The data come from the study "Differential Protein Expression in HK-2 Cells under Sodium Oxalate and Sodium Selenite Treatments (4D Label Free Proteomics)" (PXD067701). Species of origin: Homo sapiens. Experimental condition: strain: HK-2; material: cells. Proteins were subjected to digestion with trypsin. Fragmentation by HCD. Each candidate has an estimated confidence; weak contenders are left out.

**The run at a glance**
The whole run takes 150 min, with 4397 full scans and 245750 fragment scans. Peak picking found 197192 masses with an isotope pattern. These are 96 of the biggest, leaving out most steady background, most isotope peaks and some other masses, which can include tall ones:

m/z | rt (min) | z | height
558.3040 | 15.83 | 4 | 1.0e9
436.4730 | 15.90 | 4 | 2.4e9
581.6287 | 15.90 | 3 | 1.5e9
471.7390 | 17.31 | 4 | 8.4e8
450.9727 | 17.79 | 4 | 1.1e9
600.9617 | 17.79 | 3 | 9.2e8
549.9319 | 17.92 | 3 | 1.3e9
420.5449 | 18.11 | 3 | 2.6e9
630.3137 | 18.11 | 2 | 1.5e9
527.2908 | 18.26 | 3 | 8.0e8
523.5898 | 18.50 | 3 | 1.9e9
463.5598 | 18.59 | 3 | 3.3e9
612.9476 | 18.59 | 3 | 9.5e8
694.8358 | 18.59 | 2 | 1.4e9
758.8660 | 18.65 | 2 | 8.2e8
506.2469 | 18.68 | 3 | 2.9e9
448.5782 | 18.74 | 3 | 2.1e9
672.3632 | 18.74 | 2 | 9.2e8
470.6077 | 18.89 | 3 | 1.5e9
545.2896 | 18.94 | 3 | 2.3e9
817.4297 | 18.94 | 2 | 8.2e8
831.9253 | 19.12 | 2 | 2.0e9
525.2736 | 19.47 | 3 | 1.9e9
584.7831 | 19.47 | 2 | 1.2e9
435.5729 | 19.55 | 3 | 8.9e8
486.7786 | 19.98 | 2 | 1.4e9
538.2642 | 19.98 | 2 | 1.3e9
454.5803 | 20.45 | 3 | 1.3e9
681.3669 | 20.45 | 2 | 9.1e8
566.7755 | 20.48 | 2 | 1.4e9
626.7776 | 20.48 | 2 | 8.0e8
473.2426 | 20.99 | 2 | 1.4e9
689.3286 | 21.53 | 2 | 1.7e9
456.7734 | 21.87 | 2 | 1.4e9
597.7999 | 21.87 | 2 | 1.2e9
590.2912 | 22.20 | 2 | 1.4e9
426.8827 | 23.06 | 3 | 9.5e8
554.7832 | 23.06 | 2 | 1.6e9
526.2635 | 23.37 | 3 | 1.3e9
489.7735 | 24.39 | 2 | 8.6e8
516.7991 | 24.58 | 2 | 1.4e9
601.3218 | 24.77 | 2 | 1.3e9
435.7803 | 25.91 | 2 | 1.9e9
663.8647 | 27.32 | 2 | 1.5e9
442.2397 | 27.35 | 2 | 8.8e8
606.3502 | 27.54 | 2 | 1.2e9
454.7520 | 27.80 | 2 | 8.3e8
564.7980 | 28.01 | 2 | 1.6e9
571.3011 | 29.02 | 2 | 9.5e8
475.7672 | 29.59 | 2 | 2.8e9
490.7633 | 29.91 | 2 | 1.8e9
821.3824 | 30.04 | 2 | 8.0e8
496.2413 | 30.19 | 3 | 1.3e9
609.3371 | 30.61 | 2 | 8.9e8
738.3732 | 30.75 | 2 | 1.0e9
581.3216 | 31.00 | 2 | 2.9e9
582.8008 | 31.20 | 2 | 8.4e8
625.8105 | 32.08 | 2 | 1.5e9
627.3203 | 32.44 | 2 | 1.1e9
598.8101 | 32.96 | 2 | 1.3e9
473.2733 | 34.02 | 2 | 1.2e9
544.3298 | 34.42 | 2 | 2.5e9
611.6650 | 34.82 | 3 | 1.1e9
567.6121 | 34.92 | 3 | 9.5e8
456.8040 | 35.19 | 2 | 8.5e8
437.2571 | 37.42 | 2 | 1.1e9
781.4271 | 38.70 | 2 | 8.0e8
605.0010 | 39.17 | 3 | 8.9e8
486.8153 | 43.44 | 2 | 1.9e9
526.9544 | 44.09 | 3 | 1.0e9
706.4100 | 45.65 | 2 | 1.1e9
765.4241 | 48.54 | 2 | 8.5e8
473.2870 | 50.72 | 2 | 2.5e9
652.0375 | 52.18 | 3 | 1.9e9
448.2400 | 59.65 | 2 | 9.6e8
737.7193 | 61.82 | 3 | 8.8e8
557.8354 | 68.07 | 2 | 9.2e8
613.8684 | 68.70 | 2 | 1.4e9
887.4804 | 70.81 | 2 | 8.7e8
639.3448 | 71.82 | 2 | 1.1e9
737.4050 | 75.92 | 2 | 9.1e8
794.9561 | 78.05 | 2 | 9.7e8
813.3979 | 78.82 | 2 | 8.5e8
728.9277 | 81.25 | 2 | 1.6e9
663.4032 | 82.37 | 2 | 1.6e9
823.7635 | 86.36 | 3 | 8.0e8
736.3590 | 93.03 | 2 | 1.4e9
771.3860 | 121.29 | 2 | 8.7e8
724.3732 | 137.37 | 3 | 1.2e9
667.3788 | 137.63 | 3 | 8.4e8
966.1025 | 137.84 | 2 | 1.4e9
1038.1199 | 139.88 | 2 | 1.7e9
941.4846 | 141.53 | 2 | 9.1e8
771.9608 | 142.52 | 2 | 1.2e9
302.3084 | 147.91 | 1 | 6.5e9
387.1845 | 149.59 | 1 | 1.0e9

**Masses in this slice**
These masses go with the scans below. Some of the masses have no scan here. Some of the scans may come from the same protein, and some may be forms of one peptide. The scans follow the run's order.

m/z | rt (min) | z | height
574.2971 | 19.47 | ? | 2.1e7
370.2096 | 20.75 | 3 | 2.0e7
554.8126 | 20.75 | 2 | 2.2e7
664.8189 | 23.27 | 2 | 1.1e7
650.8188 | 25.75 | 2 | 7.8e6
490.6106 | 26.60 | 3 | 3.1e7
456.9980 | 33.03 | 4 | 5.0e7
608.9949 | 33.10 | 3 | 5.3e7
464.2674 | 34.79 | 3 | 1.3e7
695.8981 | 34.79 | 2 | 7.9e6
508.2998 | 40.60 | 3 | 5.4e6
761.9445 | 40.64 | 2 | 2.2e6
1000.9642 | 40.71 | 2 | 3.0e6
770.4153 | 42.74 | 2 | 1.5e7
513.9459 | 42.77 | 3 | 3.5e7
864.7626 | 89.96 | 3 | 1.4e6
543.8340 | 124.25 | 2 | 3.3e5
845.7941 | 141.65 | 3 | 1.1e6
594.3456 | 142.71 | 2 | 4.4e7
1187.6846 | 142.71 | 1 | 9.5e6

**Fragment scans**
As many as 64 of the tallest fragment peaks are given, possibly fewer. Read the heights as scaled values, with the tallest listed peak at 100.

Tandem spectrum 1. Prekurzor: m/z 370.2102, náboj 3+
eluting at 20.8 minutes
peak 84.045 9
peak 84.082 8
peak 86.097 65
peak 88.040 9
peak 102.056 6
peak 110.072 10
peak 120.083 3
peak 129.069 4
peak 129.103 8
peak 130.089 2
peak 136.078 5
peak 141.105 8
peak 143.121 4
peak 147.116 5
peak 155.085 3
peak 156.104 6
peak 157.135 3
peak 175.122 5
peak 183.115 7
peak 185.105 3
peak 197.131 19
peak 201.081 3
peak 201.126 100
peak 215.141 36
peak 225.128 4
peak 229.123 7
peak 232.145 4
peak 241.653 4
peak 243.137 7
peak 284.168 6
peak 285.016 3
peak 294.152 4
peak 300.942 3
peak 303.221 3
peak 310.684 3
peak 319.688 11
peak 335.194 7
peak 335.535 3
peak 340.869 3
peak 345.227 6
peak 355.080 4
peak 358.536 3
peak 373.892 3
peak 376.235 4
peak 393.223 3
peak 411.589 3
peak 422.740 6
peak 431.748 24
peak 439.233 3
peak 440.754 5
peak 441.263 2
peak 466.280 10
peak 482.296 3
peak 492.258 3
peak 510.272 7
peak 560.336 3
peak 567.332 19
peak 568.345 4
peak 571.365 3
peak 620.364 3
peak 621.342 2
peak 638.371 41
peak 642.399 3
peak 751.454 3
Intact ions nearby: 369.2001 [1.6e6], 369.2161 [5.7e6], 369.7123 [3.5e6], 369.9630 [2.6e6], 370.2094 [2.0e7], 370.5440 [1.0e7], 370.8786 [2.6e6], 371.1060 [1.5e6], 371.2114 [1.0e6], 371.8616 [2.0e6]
Identified fragments:
ion	m/z
y1+	147.116
y2+	303.221
y3+	466.280
y4+	567.332
y4++	284.168
y5+	638.371
y5++	319.688
y6+	751.454
y6++	376.235
y7++	440.754
b2+	229.123
y1-H2O+	129.103
y1-NH3+	130.089
y3-NH3++	225.128
y5-H2O+	620.364
y5-NH3+	621.342
y5-H2O++	310.684
y7-H2O++	431.748
a1+	88.040
a2+	201.126
int IE-CO	215.141
int IE	243.137
int ATYR	492.258
immonium E-H2O	84.045
immonium K-NH3	84.082
immonium L/I	86.097
immonium E	102.056
immonium Y	136.078
Ranking: {"DIEIATYRK": 0.99}

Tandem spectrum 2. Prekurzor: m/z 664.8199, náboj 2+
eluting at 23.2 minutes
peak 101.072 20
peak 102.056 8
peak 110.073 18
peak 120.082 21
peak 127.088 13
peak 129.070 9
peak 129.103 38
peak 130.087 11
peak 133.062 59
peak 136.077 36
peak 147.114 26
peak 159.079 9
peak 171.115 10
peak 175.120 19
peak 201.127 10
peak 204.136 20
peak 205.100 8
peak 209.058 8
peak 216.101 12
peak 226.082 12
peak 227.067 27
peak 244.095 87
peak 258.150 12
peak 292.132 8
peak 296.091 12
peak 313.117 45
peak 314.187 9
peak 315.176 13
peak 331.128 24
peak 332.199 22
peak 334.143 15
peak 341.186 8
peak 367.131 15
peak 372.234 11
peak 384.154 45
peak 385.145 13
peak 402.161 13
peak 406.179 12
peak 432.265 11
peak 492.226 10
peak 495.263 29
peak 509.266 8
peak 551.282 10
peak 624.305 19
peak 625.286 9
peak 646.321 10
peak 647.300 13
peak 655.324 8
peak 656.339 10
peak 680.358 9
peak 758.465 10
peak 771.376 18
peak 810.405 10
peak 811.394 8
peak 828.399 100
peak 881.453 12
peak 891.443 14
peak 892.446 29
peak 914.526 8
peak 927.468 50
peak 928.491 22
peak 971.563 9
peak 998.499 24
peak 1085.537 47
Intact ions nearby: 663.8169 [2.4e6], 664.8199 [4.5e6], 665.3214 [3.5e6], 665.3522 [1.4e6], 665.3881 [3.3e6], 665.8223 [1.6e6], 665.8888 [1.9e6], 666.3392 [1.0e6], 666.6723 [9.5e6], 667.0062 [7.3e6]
Identified fragments:
ion	m/z
y1+	147.114
y2+	204.136
y3+	332.199
y4+	495.263
y5+	624.305
y6+	771.376
y7+	828.399
y8+	927.468
y9+	998.499
y10+	1085.537
b2+	244.095
b3+	331.128
b4+	402.161
y1-H2O+	129.103
y1-NH3+	130.087
y3-H2O+	314.187
b2-H2O+	226.082
b2-NH3+	227.067
b3-H2O+	313.117
b4-H2O+	384.154
a2+	216.101
int SA	159.079
int AV	171.115
int GF	205.100
int YQ	292.132
int GFE	334.143
immonium Q	101.072
immonium E	102.056
immonium F	120.082
immonium Y	136.077
Ranking: {"DQSAVGFEYQGK": 0.99}

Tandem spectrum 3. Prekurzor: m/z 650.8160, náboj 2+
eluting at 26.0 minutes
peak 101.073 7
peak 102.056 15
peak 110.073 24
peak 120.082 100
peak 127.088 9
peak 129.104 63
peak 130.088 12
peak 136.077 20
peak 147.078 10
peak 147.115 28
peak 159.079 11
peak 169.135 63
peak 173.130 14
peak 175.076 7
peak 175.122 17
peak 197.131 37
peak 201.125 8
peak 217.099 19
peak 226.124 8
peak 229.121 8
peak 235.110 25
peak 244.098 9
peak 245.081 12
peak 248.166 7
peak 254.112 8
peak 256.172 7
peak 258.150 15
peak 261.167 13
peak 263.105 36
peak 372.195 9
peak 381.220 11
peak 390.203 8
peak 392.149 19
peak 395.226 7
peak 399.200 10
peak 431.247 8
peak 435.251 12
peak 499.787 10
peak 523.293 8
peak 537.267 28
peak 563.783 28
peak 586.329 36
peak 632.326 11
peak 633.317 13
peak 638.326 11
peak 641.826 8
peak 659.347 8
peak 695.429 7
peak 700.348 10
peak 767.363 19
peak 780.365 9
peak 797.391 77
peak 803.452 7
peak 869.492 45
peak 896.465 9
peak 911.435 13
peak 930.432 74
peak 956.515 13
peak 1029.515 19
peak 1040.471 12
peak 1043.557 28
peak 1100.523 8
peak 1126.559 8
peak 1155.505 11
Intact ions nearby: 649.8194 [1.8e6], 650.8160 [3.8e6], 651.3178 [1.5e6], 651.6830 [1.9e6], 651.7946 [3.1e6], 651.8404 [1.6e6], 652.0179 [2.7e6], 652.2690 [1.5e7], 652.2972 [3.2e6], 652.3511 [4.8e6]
Identified fragments:
ion	m/z
y1+	147.115
y3+	381.220
y5+	523.293
y6+	638.326
y7+	767.363
y8+	930.432
y9+	1029.515
y10+	1126.559
y10++	563.783
b2+	175.076
y1-H2O+	129.104
y1-NH3+	130.088
a2+	147.078
immonium E	102.056
immonium F	120.082
immonium Y	136.077
Ranking: {"SSPVYEDAASFK": 0.99}

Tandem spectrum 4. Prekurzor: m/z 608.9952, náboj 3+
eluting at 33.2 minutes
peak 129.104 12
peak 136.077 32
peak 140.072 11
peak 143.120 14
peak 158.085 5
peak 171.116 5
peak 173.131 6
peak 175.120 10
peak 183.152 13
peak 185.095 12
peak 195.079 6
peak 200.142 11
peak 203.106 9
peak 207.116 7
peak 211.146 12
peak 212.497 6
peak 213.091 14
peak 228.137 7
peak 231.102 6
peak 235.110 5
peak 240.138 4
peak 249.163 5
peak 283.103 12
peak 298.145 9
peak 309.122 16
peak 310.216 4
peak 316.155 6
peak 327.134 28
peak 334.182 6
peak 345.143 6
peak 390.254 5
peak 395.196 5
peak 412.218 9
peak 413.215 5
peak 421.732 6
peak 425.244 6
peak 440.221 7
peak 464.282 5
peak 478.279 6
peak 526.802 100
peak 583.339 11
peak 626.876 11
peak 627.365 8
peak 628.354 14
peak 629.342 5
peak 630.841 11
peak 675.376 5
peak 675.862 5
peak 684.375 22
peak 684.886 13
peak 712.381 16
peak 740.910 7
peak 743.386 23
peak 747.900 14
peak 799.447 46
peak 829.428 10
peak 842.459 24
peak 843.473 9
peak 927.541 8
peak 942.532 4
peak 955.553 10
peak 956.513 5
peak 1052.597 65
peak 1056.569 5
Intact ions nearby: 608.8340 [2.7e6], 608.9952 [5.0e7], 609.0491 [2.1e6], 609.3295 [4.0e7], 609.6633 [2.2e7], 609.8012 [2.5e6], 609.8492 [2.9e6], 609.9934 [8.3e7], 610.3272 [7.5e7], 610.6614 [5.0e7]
Identified fragments:
ion	m/z
y1+	175.120
y3+	390.254
y5+	628.354
y6+	743.386
y7+	842.459
y7++	421.732
y8+	955.553
y8++	478.279
y9+	1052.597
y9++	526.802
y10++	583.339
y12++	684.375
y13++	740.910
b2+	231.102
b3+	345.143
y7-NH3++	413.215
y12-H2O++	675.376
y12-NH3++	675.862
b2-H2O+	213.091
b3-H2O+	327.134
b4-H2O+	440.221
a2+	203.106
int LP-CO	183.152
int NL-CO	200.142
int LP	211.146
int NL	228.137
int LDS-H2O	298.145
int PLV	310.216
int LDS	316.155
int PLVD	425.244
Ranking: {"ETNLDSLPLVDTHSKR": 0.99}

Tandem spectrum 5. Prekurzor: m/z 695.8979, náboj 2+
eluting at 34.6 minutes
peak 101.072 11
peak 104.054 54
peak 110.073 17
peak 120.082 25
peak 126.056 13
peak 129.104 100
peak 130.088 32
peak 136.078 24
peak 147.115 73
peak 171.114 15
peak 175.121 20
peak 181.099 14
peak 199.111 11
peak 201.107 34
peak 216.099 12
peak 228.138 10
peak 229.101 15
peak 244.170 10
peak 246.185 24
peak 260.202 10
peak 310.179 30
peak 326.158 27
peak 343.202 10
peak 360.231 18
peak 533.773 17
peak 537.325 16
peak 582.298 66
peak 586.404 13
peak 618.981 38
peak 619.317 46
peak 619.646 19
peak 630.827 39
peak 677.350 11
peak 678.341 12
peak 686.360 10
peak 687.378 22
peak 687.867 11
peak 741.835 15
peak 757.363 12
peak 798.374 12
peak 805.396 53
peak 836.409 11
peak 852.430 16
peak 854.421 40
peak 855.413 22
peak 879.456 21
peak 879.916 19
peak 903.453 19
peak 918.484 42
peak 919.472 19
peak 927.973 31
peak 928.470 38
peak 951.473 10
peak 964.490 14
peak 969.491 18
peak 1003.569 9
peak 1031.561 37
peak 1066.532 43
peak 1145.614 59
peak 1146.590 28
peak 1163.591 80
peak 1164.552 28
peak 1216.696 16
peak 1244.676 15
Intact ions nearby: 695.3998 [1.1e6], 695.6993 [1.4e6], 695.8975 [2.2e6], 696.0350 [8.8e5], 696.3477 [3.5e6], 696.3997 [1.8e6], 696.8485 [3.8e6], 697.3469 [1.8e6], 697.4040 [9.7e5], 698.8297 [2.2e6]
Identified fragments:
ion	m/z
y1+	147.115
y2+	246.185
y3+	360.231
y5+	586.404
b6+	805.396
b7+	918.484
b8+	1031.561
b9+	1145.614
b10+	1244.676
y1-H2O+	129.104
y1-NH3+	130.088
y3-NH3+	343.202
a8+	1003.569
p-NH3++	687.378
immonium Q	101.072
immonium Y	136.078
Ranking: {"LREYQDLLNVK": 0.99}

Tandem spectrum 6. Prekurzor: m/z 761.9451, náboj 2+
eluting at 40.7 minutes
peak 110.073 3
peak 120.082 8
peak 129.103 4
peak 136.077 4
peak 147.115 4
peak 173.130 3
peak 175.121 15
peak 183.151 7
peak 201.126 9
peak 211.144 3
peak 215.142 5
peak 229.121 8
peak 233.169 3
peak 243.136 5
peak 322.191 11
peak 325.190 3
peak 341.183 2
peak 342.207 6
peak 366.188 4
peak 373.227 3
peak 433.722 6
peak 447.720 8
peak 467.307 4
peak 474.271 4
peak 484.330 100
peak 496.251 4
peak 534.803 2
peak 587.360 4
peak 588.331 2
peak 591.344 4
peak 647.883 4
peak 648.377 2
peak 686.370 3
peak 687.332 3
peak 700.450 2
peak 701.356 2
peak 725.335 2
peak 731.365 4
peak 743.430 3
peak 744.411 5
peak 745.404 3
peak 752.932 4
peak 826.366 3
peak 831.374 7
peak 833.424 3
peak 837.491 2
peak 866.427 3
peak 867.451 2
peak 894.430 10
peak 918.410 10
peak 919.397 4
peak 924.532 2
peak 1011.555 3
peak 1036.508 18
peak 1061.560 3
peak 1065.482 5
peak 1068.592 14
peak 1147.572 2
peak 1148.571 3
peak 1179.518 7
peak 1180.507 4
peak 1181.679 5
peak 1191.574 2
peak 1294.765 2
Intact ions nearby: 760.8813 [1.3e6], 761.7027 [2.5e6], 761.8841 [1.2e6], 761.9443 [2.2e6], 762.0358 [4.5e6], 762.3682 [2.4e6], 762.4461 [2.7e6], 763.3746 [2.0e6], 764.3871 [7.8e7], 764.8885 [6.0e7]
Identified fragments:
ion	m/z
y1+	175.121
y3+	373.227
y4+	474.271
y5+	587.360
y6+	700.450
y7+	837.491
y8+	924.532
y9+	1011.555
y10+	1068.592
y10++	534.803
y11+	1181.679
y11++	591.344
y12+	1294.765
y12++	647.883
b2+	229.121
b3+	342.207
b7+	686.370
a2+	201.126
p-H2O++	752.932
immonium H	110.073
Ranking: {"EVLIGSSHILTPTR": 0.99}

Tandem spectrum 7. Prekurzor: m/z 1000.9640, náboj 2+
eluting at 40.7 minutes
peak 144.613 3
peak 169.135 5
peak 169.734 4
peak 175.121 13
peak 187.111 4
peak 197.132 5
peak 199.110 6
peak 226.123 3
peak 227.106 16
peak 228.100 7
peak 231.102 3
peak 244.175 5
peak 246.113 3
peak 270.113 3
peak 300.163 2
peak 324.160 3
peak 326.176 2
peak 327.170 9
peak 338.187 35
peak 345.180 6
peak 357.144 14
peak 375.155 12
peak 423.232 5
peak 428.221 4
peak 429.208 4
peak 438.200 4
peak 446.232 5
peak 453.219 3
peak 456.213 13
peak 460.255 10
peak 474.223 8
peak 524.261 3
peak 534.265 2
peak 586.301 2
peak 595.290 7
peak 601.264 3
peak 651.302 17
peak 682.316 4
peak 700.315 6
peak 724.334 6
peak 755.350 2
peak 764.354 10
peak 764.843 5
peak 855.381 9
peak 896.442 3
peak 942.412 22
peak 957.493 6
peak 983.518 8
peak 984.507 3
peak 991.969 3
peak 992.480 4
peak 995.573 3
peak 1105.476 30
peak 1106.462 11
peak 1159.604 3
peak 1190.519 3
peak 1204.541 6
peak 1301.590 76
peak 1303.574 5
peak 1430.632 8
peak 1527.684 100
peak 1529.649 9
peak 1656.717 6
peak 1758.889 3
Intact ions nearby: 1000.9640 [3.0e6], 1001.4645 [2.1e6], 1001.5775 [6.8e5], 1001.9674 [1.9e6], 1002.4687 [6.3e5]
Identified fragments:
ion	m/z
y1+	175.121
y2+	338.187
y3+	453.219
y4+	524.261
y5+	595.290
y6+	724.334
y7+	855.381
y8+	942.412
y9+	1105.476
y10+	1204.541
y11+	1301.590
y11++	651.302
y12+	1430.632
y13+	1527.684
y13++	764.354
y14+	1656.717
b2+	187.111
b4+	345.180
b5+	474.223
b7+	700.315
b9+	896.442
y13-H2O++	755.350
b3-H2O+	226.123
b4-H2O+	327.170
b5-H2O+	456.213
b7-H2O+	682.316
a5+	446.232
p-H2O++	991.969
int PV-CO	169.135
int PV	197.132
int EP-CO	199.110
int EP	227.106
int SGT-H2O	228.100
int TE	231.102
int SGT	246.113
int PEP	324.160
int EPV	326.176
int SGTE	375.155
Ranking: {"VSGTEPEPVYSMEAADYR": 0.99}

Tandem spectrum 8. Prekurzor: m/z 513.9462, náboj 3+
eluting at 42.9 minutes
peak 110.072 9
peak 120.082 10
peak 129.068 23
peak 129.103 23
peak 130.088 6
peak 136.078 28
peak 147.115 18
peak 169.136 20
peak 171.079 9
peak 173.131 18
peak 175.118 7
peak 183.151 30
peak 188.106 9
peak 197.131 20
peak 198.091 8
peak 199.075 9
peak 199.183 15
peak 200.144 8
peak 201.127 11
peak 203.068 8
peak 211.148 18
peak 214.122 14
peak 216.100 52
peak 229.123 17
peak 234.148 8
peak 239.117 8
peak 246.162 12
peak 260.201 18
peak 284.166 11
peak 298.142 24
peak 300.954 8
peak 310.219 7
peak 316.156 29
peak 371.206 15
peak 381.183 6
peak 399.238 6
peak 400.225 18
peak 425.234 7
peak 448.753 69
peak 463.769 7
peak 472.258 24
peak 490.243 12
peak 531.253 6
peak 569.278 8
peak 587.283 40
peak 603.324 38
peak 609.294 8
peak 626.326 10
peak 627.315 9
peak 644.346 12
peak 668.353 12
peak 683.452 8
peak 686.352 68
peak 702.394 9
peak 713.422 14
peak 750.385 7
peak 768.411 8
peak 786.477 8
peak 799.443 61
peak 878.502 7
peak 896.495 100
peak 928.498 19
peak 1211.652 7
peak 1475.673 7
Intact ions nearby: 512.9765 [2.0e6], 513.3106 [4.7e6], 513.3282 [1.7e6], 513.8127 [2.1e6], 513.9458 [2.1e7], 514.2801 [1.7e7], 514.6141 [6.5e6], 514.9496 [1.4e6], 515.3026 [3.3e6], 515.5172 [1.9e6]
Identified fragments:
ion	m/z
y1+	147.115
y2+	234.148
y3+	371.206
y4+	472.258
y5+	587.283
y6+	686.352
y7+	799.443
y7++	400.225
y8+	896.495
y8++	448.753
y11+	1211.652
b2+	216.100
b5+	531.253
b6+	644.346
y1-H2O+	129.103
y1-NH3+	130.088
y5-H2O+	569.278
y6-H2O+	668.353
b2-H2O+	198.091
b2-NH3+	199.075
b6-H2O+	626.326
b6-NH3+	627.315
a2+	188.106
int SL-CO	173.131
int LP-CO	183.151
int SL	201.127
int DS	203.068
int LP	211.148
int LD	229.123
int TH	239.117
int LDS-H2O	298.142
int PLV	310.219
int LDS	316.156
immonium H	110.072
Ranking: {"TNLDSLPLVDTHSK": 0.99}

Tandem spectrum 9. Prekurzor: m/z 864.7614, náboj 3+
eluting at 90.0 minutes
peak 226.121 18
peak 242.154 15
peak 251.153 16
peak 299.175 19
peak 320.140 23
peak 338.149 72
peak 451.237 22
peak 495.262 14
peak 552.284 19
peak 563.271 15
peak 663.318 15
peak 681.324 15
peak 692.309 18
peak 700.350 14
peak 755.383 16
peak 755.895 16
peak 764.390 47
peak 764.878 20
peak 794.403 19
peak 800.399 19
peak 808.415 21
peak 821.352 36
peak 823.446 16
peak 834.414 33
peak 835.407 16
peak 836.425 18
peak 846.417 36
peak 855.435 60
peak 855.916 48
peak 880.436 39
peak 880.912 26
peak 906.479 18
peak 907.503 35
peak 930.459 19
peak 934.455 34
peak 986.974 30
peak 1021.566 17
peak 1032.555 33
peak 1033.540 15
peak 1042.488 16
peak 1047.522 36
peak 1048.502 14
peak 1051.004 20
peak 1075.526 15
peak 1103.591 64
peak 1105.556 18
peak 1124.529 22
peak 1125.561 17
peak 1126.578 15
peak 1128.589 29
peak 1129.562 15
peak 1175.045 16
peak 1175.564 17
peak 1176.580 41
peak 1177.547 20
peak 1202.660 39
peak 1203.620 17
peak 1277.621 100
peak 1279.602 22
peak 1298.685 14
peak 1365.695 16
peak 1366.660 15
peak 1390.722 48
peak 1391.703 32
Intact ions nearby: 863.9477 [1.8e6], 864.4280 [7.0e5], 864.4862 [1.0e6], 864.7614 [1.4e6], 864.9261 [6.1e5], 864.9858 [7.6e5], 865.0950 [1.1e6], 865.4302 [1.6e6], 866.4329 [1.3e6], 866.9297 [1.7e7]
Identified fragments:
ion	m/z
y11+	1365.695
y13++	800.399
y16++	986.974
y17++	1051.004
y18++	1124.529
y19++	1175.045
y17-NH3++	1042.488
b3-H2O+	226.121
Ranking: {"GSVTFQNVC[+57.0215]FSYPC[+57.0215]RPGFEVLK": 0.90}

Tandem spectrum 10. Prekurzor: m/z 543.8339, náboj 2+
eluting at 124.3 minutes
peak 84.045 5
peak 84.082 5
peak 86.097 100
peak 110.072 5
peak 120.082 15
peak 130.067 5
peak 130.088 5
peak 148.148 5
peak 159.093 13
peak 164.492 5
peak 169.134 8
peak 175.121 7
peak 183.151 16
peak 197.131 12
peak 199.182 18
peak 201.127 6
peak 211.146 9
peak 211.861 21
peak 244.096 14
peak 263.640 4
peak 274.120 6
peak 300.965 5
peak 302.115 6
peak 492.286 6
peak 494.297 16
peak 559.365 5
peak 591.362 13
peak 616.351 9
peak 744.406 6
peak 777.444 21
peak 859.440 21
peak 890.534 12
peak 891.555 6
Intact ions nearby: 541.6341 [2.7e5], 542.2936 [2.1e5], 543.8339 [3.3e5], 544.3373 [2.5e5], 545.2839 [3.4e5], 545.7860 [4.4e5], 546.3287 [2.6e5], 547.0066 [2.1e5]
Identified fragments:
ion	m/z
y1+	175.121
y5+	591.362
y6+	777.444
y7+	890.534
y8++	494.297
b2+	197.131
a2+	169.134
int PL-CO	183.151
int PL	211.146
immonium L/I	86.097
immonium F	120.082
immonium W	159.093
Ranking: {"VPLWVFGLR": 0.99}

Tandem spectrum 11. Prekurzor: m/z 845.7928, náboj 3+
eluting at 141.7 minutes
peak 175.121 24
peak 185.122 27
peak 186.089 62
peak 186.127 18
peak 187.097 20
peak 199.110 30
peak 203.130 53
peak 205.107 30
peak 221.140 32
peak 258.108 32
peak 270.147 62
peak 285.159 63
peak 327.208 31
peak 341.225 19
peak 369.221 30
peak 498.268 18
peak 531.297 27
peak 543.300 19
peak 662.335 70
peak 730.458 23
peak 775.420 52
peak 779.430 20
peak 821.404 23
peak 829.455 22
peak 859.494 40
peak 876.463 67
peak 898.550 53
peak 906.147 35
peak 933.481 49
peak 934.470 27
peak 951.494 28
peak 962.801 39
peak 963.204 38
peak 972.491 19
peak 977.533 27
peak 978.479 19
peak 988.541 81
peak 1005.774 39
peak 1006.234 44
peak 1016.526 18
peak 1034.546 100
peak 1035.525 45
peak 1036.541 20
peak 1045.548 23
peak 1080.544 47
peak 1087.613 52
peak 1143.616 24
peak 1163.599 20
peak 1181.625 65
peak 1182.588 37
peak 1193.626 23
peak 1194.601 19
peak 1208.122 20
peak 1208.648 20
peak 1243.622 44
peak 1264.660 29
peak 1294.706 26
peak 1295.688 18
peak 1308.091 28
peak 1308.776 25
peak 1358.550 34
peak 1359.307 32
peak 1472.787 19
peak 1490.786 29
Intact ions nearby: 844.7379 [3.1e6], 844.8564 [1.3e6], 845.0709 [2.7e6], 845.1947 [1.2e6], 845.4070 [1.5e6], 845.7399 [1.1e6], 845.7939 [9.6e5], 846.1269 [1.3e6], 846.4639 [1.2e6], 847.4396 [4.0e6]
Identified fragments:
ion	m/z
y1+	175.121
y4+	531.297
y5+	662.335
y6+	775.420
y7+	876.463
y8+	977.533
y9+	1034.546
y10+	1181.625
y11+	1294.706
y13+	1490.786
b2+	186.089
b3+	285.159
b10+	1045.548
y9-H2O+	1016.526
y10-H2O+	1163.599
y13-H2O+	1472.787
int QVV	327.208
Ranking: {"GQVVGFISQEPVLFGTTIMENIR": 0.90}
Probably co-isolated: TPAVEGLTEAEEEELRAELTKVEEEIVTLR/4 at m/z 846.70, with b2+ 199.110, b3+ 270.147, y6+ 730.458, y7+ 859.494, y8+ 988.541, y9+ 1087.613

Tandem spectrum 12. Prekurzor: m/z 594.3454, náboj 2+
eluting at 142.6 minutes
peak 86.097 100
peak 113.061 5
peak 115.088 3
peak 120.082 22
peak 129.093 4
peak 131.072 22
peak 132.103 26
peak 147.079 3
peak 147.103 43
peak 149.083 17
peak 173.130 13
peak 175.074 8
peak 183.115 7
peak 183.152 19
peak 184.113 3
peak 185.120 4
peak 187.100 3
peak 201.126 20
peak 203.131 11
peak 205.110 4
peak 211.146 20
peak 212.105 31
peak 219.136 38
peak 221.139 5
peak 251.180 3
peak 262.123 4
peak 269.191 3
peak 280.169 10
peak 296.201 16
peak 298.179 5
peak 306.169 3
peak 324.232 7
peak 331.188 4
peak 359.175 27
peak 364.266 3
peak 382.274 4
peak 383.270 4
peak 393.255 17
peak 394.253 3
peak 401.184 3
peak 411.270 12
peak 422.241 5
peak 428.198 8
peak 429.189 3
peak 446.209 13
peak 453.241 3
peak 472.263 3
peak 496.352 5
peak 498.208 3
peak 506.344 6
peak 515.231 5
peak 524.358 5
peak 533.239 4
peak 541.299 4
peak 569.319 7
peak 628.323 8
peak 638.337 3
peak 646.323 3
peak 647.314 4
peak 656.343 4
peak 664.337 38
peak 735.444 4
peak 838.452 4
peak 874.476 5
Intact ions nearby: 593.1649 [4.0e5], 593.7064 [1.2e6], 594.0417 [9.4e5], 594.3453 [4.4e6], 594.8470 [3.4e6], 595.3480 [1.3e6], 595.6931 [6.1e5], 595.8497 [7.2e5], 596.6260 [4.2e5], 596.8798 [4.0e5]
Identified fragments:
ion	m/z
y1+	132.103
y2+	219.136
y3+	306.169
y4+	453.241
y6+	664.337
y8+	874.476
b2+	201.126
b7+	735.444
y6-H2O+	646.323
y6-NH3+	647.314
b2-H2O+	183.115
b3-H2O+	296.201
b4-H2O+	393.255
b5-H2O+	506.344
a2+	173.130
int SS-CO	147.079
int SS	175.074
int LP-CO	183.152
int LP	211.146
int PN	212.105
int NF	262.123
int SLP-H2O	280.169
int SLP	298.179
int LPL	324.232
int PNF	359.175
int PNFS	446.209
int LPNF	472.263
int PNFSS	533.239
int PLPNF	569.319
int PLPNFS	656.343
immonium L/I	86.097
immonium F	120.082
Ranking: {"ISLPLPNFSSL": 0.99}

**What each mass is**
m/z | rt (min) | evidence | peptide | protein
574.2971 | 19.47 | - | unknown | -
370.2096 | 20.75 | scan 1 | DIEIATYRK | VIM (or a close relative)
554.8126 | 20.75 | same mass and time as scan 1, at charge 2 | DIEIATYRK | VIM (or a close relative)
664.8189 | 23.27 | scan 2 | DQSAVGFEYQGK | CTTN
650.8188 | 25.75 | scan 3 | SSPVYEDAASFK | CTTN
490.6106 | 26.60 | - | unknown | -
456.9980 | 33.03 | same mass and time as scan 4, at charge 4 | ETNLDSLPLVDTHSKR | VIM
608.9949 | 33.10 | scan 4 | ETNLDSLPLVDTHSKR | VIM
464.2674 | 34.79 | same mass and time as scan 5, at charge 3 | LREYQDLLNVK | VIM (or a close relative)
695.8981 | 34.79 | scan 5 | LREYQDLLNVK | VIM (or a close relative)
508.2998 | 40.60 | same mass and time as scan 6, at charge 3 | EVLIGSSHILTPTR | STXBP2
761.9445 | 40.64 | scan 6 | EVLIGSSHILTPTR | STXBP2
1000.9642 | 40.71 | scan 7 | VSGTEPEPVYSMEAADYR | CTTN
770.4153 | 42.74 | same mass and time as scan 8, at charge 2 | TNLDSLPLVDTHSK | VIM
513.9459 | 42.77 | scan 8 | TNLDSLPLVDTHSK | VIM
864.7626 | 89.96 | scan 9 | GSVTFQNVC[+57.0215]FSYPC[+57.0215]RPGFEVLK | ABCB8
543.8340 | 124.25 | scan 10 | VPLWVFGLR | LRRC8E
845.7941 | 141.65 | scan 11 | GQVVGFISQEPVLFGTTIMENIR | ABCB8
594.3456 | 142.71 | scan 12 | ISLPLPNFSSL | VIM
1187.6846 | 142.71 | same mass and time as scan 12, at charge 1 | ISLPLPNFSSL | VIM

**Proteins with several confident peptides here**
- Scans 1, 4, 5, 8 and 12: 5 peptides of Vimentin (VIM, P08670). These scans cover residues 380-390, 394-402, 411-421 and 425-440 of its 466 residues. 2 of the peptides could also come from a close relative.
- Scans 2, 3 and 7: 3 peptides of Src substrate cortactin (CTTN, Q14247). These scans cover residues 133-144, 417-428 and 437-454 of its 550 residues.
- Scans 9 and 11: 2 peptides of Mitochondrial potassium channel ATP-binding subunit (ABCB8, Q9NUT2). These scans cover residues 470-491 and 548-570 of its 735 residues.